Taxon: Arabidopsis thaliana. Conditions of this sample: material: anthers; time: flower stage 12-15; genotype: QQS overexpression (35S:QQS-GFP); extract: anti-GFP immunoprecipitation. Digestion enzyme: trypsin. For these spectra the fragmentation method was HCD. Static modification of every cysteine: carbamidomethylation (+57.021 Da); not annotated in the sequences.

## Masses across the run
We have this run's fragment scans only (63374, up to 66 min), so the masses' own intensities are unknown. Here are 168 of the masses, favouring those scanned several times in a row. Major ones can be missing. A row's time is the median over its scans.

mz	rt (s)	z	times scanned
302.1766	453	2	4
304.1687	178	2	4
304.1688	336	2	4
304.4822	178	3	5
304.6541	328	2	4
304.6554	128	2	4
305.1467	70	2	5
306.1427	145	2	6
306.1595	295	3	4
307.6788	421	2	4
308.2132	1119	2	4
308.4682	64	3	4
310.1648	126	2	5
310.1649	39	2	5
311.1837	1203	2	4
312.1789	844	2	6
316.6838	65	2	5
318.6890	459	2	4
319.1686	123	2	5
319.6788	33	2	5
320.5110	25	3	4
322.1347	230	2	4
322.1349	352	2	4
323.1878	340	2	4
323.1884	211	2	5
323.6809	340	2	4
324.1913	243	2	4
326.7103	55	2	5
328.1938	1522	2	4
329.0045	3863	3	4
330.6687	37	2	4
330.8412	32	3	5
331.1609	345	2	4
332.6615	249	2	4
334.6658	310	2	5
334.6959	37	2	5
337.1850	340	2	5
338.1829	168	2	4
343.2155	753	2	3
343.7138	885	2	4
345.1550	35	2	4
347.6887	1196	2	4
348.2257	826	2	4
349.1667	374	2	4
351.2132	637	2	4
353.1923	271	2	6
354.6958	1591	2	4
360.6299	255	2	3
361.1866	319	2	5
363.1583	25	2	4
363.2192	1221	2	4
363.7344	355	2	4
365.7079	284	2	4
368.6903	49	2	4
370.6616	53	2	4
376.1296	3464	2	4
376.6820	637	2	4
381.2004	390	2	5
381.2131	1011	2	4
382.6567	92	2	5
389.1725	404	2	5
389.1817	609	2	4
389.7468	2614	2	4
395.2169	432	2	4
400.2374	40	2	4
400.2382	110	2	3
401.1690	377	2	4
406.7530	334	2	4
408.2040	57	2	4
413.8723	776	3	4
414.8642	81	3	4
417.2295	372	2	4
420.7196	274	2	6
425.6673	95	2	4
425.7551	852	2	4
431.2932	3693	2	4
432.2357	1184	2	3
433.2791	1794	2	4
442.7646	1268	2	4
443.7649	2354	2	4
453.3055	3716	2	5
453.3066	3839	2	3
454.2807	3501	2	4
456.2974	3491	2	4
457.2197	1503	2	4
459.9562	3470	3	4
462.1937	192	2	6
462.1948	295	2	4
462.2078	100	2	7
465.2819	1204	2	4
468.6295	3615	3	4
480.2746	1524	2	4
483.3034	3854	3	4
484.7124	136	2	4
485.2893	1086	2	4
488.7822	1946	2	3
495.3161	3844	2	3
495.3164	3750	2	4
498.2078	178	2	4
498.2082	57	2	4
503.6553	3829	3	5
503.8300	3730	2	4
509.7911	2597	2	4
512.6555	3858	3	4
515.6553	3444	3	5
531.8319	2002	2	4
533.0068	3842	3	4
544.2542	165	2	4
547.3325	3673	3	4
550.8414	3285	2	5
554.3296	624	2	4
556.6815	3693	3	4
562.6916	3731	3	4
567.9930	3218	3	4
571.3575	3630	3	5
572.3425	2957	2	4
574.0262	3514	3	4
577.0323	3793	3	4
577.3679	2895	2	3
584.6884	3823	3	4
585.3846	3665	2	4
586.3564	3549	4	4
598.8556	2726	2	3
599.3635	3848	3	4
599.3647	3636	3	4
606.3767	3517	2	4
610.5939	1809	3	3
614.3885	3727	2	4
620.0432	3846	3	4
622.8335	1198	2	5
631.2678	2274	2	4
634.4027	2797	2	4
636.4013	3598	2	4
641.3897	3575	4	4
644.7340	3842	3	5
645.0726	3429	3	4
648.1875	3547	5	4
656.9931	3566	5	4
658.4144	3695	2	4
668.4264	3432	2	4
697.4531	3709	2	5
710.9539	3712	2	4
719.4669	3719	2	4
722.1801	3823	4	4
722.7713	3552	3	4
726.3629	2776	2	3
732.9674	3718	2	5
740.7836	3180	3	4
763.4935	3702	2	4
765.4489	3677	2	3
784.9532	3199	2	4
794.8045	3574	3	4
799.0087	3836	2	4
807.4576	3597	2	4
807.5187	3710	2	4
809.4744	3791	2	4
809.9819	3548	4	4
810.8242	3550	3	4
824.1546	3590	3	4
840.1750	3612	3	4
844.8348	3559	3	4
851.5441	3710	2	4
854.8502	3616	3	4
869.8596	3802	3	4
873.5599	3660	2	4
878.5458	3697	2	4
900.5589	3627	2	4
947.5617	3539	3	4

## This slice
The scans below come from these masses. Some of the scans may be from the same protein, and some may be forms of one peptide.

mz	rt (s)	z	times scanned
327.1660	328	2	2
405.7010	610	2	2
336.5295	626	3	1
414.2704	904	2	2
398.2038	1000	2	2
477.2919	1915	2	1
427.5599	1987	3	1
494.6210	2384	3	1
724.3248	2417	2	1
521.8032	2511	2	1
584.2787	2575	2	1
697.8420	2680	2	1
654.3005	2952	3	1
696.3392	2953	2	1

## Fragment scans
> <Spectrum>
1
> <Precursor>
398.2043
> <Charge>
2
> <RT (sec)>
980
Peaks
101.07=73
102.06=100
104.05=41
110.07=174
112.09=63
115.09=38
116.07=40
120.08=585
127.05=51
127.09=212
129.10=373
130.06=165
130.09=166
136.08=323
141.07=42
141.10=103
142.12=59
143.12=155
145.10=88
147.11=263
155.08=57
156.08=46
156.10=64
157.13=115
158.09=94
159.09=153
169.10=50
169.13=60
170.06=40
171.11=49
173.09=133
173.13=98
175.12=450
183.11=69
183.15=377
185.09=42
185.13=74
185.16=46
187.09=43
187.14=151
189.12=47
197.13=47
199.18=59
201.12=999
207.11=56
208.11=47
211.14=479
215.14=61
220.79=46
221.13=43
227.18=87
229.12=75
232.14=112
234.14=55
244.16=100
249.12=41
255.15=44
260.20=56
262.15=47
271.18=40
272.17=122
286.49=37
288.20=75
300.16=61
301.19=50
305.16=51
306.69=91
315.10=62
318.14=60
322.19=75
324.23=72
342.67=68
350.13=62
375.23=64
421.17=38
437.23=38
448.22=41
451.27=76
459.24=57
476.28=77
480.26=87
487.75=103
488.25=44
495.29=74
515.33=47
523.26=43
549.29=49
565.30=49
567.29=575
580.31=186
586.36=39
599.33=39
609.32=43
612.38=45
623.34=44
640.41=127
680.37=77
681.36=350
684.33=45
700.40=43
Likeliest peptide: DISGTFR
Posterior probability: 95%
Also possible: none close
From: SNF1-related protein kinase regulatory subunit gamma-1 (KING1, Q8LBB2)
What each peak is: R-NH3 immonium 112.09, F immonium 120.08, y1-NH3 158.09, y1 175.12, a2 201.12, b2 229.12, y2-NH3 305.16, y2 322.19, y4 480.26, y5-H2O 549.29, y5 567.29, y6 680.37

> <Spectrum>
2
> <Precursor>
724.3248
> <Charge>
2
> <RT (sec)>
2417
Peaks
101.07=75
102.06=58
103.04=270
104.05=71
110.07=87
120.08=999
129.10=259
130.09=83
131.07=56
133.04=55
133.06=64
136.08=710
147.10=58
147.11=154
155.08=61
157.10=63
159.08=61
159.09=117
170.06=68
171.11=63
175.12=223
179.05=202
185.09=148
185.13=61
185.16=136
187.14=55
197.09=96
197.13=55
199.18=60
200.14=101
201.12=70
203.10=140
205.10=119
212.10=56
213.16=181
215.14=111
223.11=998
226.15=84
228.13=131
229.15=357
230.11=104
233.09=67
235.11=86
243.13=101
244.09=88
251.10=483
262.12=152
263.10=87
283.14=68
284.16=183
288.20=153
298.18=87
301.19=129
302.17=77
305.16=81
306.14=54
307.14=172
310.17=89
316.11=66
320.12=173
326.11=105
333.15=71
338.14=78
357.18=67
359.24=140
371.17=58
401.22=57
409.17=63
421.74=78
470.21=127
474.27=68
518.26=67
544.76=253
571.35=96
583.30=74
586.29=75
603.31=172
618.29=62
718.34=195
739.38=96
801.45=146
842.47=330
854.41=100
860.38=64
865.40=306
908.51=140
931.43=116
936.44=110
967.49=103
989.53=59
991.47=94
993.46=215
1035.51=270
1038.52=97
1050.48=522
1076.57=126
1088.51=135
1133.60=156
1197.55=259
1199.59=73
Likeliest peptide: SYFGGAFDEDAIR
Posterior probability: 99%
Also possible: none close
From: AP-2 complex subunit mu (AP2M, O23140)
What each peak is: E immonium 102.06, F immonium 120.08, Y immonium 136.08, y1 175.12, a2 223.11, b2-H2O 233.09, b2 251.10, FGG internal 262.12, y2 288.20, EDA internal 316.11, FGGA internal 333.15, y3 359.24, y4 474.27, y5-NH3 586.29, y5 603.31, y6 718.34, y7 865.40, y8 936.44, y9 993.46, y10 1050.48, y11 1197.55

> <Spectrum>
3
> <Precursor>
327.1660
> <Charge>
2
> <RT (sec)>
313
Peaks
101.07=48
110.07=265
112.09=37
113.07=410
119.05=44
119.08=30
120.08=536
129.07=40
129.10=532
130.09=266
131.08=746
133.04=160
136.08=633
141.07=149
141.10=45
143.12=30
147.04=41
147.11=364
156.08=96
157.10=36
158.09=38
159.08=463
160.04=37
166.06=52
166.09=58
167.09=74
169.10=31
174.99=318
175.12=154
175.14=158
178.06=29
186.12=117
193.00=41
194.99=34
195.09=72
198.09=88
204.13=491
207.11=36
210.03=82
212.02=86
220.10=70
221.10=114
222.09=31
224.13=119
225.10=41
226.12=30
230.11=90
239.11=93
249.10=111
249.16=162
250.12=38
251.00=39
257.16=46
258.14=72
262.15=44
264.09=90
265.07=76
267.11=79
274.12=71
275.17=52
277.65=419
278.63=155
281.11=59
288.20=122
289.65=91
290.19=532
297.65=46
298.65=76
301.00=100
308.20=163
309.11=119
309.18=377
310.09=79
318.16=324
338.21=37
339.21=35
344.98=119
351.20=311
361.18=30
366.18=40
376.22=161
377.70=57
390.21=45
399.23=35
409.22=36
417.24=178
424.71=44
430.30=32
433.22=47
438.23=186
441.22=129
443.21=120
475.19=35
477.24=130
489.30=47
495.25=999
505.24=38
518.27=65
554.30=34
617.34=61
Likeliest peptide: GTGSFGK
Posterior probability: 99%
Also possible: none close
From: Large ribosomal subunit protein eL37z (RPL37A, Q8LFH7) (or a close relative)
What each peak is: F immonium 120.08, y1-H2O 129.10, y1-NH3 130.09, a2 131.08, b2-H2O 141.07, y1 147.11, b2 159.08, y2-H2O 186.12, b3-H2O 198.09, y2 204.13, y6-H2O++ 289.65, y6++ 298.65, parent-H2O++ 318.16, y3 351.20, y4 438.23, y5-H2O 477.24, y5 495.25

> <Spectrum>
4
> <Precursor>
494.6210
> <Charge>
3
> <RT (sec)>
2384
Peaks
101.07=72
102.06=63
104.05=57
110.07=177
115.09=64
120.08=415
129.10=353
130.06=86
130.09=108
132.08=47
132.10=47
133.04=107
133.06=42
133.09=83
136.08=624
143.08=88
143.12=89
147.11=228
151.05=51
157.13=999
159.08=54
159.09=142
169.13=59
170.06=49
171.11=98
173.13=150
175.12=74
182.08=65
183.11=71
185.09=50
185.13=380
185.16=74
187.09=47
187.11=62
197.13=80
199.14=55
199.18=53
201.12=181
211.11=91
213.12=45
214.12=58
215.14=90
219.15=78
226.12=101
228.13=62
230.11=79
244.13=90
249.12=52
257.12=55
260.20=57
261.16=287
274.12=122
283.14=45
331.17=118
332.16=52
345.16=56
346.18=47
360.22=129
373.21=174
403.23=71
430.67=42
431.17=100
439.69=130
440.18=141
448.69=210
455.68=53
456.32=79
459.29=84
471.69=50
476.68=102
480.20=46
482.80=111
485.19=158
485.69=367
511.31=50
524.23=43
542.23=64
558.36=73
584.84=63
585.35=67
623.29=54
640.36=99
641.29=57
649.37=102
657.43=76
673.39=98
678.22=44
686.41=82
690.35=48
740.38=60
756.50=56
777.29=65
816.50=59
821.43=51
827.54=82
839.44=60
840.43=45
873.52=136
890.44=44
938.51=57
Likeliest peptide: ALEFGHAVVVVVNK
Posterior probability: 99%
Also possible: none close
From: Putative elongation factor TypA-like SVR3, chloroplastic (SVR3, F4K410)
What each peak is: E immonium 102.06, H immonium 110.07, F immonium 120.08, y1-H2O 129.10, y1-NH3 130.09, y1 147.11, a2 157.13, b2 185.13, y2-NH3 244.13, y2 261.16, y3 360.22, y4 459.29, y9++ 482.80, y10++ 511.31, y5 558.36, y11++ 584.84, y12-H2O++ 640.36, y12++ 649.37, y6 657.43, y7 756.50, y8 827.54

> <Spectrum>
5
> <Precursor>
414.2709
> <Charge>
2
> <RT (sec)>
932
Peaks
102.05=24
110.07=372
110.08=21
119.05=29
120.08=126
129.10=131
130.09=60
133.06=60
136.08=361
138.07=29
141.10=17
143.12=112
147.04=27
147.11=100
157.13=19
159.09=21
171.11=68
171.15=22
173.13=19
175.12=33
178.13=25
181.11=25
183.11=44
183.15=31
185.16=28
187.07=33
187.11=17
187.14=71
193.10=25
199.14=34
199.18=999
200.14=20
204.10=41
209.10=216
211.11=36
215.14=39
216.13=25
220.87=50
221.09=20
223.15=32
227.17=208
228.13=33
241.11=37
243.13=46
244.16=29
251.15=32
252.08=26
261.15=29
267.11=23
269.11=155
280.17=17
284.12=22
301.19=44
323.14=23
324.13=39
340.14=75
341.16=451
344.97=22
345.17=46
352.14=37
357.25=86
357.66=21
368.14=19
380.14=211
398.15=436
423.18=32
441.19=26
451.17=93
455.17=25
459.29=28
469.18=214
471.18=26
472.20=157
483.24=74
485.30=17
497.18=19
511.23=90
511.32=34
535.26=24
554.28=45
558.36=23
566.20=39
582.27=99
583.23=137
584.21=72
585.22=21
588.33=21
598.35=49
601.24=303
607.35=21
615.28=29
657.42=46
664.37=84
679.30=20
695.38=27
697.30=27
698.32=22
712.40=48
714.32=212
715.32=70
Compared with scan 4, the neutral mass is about 654.31 Da lighter. Recurring here: scan 4's y1, y2, y4, y5 and y6.
Likeliest peptide: AVVVVVNK
Posterior probability: 65%
Also possible: none close
From: Putative elongation factor TypA-like SVR3, chloroplastic (SVR3, F4K410), if the peptide is right
What each peak is: y1-H2O 129.10, y1-NH3 130.09, a2 143.12, y1 147.11, b2 171.11, y2 261.15, y4 459.29, y5 558.36, y6 657.42

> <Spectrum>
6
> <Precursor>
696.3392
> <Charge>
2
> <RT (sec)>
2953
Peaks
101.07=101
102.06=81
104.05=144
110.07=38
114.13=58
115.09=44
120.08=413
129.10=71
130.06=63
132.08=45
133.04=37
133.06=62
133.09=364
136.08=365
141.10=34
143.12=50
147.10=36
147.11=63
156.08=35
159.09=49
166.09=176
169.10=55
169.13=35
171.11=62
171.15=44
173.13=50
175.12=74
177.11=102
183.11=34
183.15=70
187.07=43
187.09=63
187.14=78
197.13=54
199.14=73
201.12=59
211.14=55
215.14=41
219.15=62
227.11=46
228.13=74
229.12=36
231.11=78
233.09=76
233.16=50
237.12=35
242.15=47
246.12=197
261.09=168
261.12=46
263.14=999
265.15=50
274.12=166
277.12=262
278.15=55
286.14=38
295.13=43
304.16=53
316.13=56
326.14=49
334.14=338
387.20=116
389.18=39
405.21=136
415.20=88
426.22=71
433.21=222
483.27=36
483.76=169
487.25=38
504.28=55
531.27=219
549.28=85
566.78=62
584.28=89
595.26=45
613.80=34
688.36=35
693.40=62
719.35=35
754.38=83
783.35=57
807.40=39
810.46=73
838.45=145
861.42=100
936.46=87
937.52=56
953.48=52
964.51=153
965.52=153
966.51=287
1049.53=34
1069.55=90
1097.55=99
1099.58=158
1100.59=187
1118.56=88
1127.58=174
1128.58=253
Likeliest peptide: SWTRPPIQMEF
Posterior probability: 98%
Also possible: none close
From: AP-2 complex subunit mu (AP2M, O23140)
What each peak is: Q immonium 101.07, E immonium 102.06, M immonium 104.05, F immonium 120.08, W immonium 159.09, y1 166.09, a2 246.12, b2 274.12, y2-H2O 277.12, y2 295.13, b8++ 483.76, b4 531.27, b9++ 549.28, b10++ 613.80, a7 810.46, b7 838.45, y7 861.42, b8 966.51, b9 1097.55, y9 1118.56

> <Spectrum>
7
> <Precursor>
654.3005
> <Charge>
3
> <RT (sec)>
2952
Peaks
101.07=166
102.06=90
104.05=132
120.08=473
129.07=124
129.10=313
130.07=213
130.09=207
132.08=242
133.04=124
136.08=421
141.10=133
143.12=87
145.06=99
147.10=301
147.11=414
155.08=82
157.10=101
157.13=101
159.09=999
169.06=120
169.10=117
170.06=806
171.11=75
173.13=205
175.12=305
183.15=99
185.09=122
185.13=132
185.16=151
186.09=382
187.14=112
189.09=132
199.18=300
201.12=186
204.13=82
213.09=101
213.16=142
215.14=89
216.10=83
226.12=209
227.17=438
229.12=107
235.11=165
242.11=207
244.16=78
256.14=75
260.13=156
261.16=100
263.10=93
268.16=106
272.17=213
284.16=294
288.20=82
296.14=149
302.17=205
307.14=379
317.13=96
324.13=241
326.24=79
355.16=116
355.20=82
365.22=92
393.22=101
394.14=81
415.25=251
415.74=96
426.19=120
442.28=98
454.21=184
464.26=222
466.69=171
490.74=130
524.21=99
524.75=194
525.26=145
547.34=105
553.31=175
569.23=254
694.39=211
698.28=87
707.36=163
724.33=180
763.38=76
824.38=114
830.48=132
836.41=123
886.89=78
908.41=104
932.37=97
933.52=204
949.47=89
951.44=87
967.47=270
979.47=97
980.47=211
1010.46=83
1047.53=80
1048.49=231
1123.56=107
Likeliest peptide: GQMFDMQGVGSEGTTFLR
Posterior probability: 90%
Also possible: none close
From: Putative elongation factor TypA-like SVR3, chloroplastic (SVR3, F4K410)
What each peak is: Q immonium 101.07, E immonium 102.06, M immonium 104.05, F immonium 120.08, b2-NH3 169.06, y1 175.12, b2 186.09, y2 288.20, b3 317.13, y10-NH3++ 525.26, y6 694.39, y9-H2O 949.47, y9 967.47, y11 1123.56

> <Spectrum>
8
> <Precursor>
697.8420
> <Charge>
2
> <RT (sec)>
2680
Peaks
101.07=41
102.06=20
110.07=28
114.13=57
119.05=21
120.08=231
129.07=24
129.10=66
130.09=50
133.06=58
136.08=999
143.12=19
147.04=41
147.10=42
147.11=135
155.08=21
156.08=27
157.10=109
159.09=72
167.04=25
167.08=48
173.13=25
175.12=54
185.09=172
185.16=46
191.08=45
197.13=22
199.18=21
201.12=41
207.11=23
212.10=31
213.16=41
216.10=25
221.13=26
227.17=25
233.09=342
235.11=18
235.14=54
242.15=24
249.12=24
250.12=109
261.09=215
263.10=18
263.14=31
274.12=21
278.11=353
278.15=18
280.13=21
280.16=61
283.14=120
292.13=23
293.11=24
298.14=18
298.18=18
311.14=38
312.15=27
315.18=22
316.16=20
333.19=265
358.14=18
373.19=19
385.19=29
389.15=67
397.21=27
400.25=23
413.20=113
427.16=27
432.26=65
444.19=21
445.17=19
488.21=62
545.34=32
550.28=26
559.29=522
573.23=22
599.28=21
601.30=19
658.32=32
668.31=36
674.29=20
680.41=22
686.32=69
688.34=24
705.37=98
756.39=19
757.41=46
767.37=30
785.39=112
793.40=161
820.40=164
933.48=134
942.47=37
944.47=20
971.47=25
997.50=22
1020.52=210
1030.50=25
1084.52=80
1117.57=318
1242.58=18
Likeliest peptide: YNPSIDCLVWK
Posterior probability: 99%
Also possible: none close
From: AP-2 complex subunit mu (AP2M, O23140)
What each peak is: y1-H2O 129.10, y1-NH3 130.09, Y immonium 136.08, y1 147.11, PS-CO internal 157.10, W immonium 159.09, PS-H2O internal 167.08, SI-CO internal 173.13, PS internal 185.09, LV-CO internal 185.16, SI internal 201.12, NP internal 212.10, LV internal 213.16, a2 250.12, b2-NH3 261.09, CL internal 274.12, b2 278.11, PSI-H2O internal 280.16, PSI internal 298.18, y2-H2O 315.18, y2-NH3 316.16, y2 333.19, b3-NH3 358.14, CLV internal 373.19, IDC internal 389.15, PSID internal 413.20, y3 432.26, b4-H2O 444.19, b4-NH3 445.17, DCLV internal 488.21, y4 545.34, y9-H2O++ 550.28, y9++ 559.29, PSIDC internal 573.23, PSIDCL internal 686.32, y5 705.37, y6 820.40, y7 933.48, y8 1020.52, y9 1117.57

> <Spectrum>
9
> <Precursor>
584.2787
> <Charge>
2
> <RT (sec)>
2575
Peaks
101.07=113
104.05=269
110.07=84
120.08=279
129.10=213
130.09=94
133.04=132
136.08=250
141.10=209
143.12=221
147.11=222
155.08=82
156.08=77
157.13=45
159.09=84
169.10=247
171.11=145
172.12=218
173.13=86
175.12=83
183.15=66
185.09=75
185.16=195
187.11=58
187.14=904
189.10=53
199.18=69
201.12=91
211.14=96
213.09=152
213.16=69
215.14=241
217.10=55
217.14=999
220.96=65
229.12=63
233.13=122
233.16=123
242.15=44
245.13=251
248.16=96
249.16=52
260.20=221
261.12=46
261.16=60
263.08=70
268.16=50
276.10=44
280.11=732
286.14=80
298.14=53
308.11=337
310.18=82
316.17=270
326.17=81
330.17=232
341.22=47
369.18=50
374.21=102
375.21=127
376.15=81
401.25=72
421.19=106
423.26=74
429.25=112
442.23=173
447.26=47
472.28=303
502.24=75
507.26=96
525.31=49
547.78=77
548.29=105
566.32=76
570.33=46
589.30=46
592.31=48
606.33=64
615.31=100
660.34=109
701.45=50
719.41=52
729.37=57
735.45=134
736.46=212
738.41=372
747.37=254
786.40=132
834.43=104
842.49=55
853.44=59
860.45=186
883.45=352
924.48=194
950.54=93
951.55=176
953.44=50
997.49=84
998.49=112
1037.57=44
Likeliest peptide: CFLSGMPDLK
Posterior probability: 99%
Also possible: none close
From: AP-2 complex subunit mu (AP2M, O23140)
What each peak is: M immonium 104.05, F immonium 120.08, y1-H2O 129.10, y1-NH3 130.09, a1 133.04, y1 147.11, y2 260.20, SGM internal 276.10, a2 280.11, b2 308.11, PDL internal 326.17, b3 421.19, y4 472.28, y6 660.34, y7 747.37, y8 860.45
Probable co-eluting peptide: MLADPAFLYK/2 at m/z 584.81, with b2 245.13, y2 310.18, y3 423.26, y4 570.33, y7 853.44, y8 924.48, y9 1037.57

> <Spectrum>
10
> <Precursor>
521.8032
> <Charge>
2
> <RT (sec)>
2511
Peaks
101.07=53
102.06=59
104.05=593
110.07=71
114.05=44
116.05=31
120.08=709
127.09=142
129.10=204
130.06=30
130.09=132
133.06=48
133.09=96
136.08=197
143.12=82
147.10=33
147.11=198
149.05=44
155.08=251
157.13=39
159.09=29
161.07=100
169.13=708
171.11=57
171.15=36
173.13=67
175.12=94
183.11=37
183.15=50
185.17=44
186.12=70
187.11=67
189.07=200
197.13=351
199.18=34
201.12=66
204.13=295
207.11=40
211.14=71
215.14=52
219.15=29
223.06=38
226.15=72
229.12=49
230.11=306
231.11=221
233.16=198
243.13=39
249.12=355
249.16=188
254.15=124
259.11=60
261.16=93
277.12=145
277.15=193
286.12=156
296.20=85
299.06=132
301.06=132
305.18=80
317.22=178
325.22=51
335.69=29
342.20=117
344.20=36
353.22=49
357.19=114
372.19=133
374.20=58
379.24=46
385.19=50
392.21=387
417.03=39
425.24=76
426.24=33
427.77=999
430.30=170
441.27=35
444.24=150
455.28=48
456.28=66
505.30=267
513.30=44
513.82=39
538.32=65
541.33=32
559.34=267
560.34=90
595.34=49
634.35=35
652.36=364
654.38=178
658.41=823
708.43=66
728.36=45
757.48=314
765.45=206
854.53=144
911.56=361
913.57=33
Likeliest peptide: MGPVVELLGK
Posterior probability: 99%
Also possible: none close
From: Putative elongation factor TypA-like SVR3, chloroplastic (SVR3, F4K410)
What each peak is: E immonium 102.06, M immonium 104.05, y1-H2O 129.10, y1-NH3 130.09, y1 147.11, a2 161.07, y2-H2O 186.12, y2-NH3 187.11, b2 189.07, y2 204.13, GPV internal 254.15, b3 286.12, PVV internal 296.20, y3 317.22, VEL internal 342.20, GPVV internal 353.22, a4 357.19, y7++ 379.24, b4 385.19, PVVE internal 425.24, y8++ 427.77, y4 430.30, VVEL internal 441.27, VELL internal 455.28, y9++ 456.28, parent-NH3++ 513.30, PVVEL internal 538.32, y5-H2O 541.33, y5 559.34, y6 658.41, y7 757.48, y8 854.53, y9 911.56

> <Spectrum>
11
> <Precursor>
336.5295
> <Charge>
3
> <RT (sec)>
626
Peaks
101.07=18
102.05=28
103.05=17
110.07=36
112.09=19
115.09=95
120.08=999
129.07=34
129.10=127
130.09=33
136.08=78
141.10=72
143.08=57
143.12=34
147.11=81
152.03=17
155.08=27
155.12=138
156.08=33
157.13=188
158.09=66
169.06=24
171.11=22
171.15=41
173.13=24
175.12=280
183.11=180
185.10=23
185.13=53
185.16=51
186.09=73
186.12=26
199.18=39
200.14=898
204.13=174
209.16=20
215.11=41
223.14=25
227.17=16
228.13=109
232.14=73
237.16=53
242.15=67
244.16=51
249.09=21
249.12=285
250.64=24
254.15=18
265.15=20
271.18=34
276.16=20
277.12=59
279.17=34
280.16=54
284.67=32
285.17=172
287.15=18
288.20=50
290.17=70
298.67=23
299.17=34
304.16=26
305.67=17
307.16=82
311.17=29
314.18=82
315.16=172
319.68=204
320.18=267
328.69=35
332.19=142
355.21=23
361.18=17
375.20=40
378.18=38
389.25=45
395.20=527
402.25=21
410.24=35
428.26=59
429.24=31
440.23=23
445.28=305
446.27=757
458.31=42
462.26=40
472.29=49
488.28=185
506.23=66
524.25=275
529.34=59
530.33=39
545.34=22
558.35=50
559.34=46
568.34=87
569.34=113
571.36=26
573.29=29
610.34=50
Likeliest peptide: LATQFGTLR at M+1
Posterior probability: 40%
Also possible: GQIVGIHQR [25%]
The fragments do not clearly separate these candidates.
What each peak is for the first candidate: Q immonium 101.07, R-NH3 immonium 112.09, F immonium 120.08, a2 157.13, y1-NH3 158.09, y1 175.12, b2 185.13, y3-H2O++ 186.12, y2-NH3 271.18, y2 288.20, y3 389.25, y4-H2O 428.26, y4-NH3 429.24, y4 446.27

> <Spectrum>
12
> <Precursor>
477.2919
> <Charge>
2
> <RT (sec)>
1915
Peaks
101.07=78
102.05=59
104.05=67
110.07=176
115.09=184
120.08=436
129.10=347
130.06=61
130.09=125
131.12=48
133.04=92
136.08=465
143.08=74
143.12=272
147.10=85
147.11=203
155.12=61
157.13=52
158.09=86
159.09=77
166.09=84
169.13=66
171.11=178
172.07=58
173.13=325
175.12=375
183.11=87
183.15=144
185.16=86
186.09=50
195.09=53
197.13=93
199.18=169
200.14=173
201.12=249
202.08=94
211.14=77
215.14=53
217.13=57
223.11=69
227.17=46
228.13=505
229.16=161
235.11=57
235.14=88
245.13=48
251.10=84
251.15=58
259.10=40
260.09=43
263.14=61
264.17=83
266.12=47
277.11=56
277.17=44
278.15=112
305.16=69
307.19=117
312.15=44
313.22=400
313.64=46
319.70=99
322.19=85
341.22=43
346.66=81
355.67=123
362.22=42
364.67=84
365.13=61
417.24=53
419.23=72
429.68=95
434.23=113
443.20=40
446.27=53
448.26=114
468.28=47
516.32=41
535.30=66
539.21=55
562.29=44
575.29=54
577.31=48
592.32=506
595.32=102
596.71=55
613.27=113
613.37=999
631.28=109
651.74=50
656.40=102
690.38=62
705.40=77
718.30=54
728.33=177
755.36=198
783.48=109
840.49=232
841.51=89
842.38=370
Likeliest peptide: IGGIPVIER
Posterior probability: 99%
Also possible: none close
From: SNF1-related protein kinase regulatory subunit gamma-1 (KING1, Q8LBB2)
What each peak is: E immonium 102.05, a2 143.12, y1-NH3 158.09, b2 171.11, y1 175.12, a3 200.14, b3 228.13, y5++ 307.19, a4 313.22, b4 341.22, y3 417.24, y4 516.32, y5 613.37, y7 783.48, y8 840.49
Probable co-eluting peptide: FSHATSPIGNVFR/3 at m/z 478.25, with b2 235.11, y2 322.19, b4 443.20, y4 535.30, y5 592.32, y6 705.40, b7 728.33

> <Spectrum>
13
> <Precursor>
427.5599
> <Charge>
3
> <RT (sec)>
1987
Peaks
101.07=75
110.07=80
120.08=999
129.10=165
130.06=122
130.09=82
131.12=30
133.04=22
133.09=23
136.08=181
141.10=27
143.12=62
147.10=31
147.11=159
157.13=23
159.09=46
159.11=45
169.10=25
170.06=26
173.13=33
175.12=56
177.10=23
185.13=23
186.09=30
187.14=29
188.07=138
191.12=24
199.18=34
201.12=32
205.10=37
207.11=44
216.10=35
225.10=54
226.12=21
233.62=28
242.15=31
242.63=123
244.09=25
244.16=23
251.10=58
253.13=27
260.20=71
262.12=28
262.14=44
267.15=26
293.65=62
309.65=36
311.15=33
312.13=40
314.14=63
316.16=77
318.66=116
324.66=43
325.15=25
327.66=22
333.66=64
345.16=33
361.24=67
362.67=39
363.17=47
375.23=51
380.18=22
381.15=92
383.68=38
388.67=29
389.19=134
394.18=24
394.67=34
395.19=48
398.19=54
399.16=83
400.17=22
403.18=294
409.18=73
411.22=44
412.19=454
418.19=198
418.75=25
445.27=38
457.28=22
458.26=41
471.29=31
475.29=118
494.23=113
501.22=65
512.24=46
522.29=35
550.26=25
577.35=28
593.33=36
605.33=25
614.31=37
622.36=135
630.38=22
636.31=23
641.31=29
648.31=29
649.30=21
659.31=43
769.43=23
Likeliest peptide: SSHSIFFNTLK
Posterior probability: 99%
Also possible: none close
From: Dolichyl-diphosphooligosaccharide--protein glycosyltransferase 48 kDa subunit (OST48, Q944K2)
What each peak is: H immonium 110.07, F immonium 120.08, y1-H2O 129.10, y1-NH3 130.09, y1 147.11, y2 260.20, b3 312.13, y3 361.24, b4-H2O 381.15, b4 399.16, y4-H2O 457.28, y4-NH3 458.26, y4 475.29, b5-H2O 494.23, b5 512.24, y5-NH3 605.33, y5 622.36, b6-H2O 641.31, b6 659.31, y6 769.43

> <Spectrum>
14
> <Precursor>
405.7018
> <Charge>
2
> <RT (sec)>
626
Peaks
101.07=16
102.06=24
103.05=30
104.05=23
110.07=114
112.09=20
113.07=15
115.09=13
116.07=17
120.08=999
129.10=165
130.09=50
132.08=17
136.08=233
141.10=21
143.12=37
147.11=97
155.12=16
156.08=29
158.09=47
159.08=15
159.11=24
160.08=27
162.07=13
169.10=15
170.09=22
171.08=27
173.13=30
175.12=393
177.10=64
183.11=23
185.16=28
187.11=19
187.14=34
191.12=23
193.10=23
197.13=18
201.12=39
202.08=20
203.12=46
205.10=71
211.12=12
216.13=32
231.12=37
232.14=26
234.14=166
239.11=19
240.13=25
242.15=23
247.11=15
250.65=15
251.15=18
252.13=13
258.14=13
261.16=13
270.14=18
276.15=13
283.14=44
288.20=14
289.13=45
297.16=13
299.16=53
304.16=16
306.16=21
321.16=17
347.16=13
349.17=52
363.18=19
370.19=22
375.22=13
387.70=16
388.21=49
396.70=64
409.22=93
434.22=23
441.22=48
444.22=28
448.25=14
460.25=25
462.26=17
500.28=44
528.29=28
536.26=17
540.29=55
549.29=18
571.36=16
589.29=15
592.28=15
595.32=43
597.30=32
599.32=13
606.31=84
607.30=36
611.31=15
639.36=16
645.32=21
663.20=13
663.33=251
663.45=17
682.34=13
Likeliest peptide: FGGSLDSK
Posterior probability: 99%
Also possible: none close
From: Dolichyl-diphosphooligosaccharide--protein glycosyltransferase 48 kDa subunit (OST48, Q944K2)
What each peak is: F immonium 120.08, y1-H2O 129.10, y1-NH3 130.09, y1 147.11, SL-CO internal 173.13, a2 177.10, SL-H2O internal 183.11, SL internal 201.12, GGS internal 202.08, b2 205.10, y2-H2O 216.13, y2 234.14, GSL-H2O internal 240.13, GSL internal 258.14, y3 349.17, b5-H2O 444.22, y4 462.26, y5 549.29, y6 606.31, y7-H2O 645.32, y7 663.33

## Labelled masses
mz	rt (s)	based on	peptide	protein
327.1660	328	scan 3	GTGSFGK	RPL37A (or a close relative)
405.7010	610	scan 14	FGGSLDSK	OST48
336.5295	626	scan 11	LATQFGTLR at M+1 (only a guess)	-
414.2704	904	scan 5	AVVVVVNK (uncertain)	SVR3, if the peptide is right
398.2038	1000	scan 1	DISGTFR	KING1
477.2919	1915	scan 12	IGGIPVIER	KING1
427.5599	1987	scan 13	SSHSIFFNTLK	OST48
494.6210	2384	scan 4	ALEFGHAVVVVVNK	SVR3
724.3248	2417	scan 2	SYFGGAFDEDAIR	AP2M
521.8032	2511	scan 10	MGPVVELLGK	SVR3
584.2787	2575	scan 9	CFLSGMPDLK	AP2M
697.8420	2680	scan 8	YNPSIDCLVWK	AP2M
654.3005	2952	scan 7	GQMFDMQGVGSEGTTFLR	SVR3
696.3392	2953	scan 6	SWTRPPIQMEF	AP2M

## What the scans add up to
- Scans 1 and 12: 2 peptides of SNF1-related protein kinase regulatory subunit gamma-1 (KING1, Q8LBB2). These scans cover residues 181-187 and 289-297 of its 424 residues.
- Scans 2, 6, 8 and 9: 4 peptides of AP-2 complex subunit mu (AP2M, O23140). These scans cover residues 94-106, 211-220, 349-359 and 386-396 of its 438 residues.
- Scans 4, 7 and 10: 3 peptides of Putative elongation factor TypA-like SVR3, chloroplastic (SVR3, F4K410). These scans cover residues 193-206, 489-498 and 501-518 of its 675 residues. Scan 5 may belong here too.
- Scans 13 and 14: 2 peptides of Dolichyl-diphosphooligosaccharide--protein glycosyltransferase 48 kDa subunit (OST48, Q944K2). These scans cover residues 44-54 and 93-100 of its 437 residues.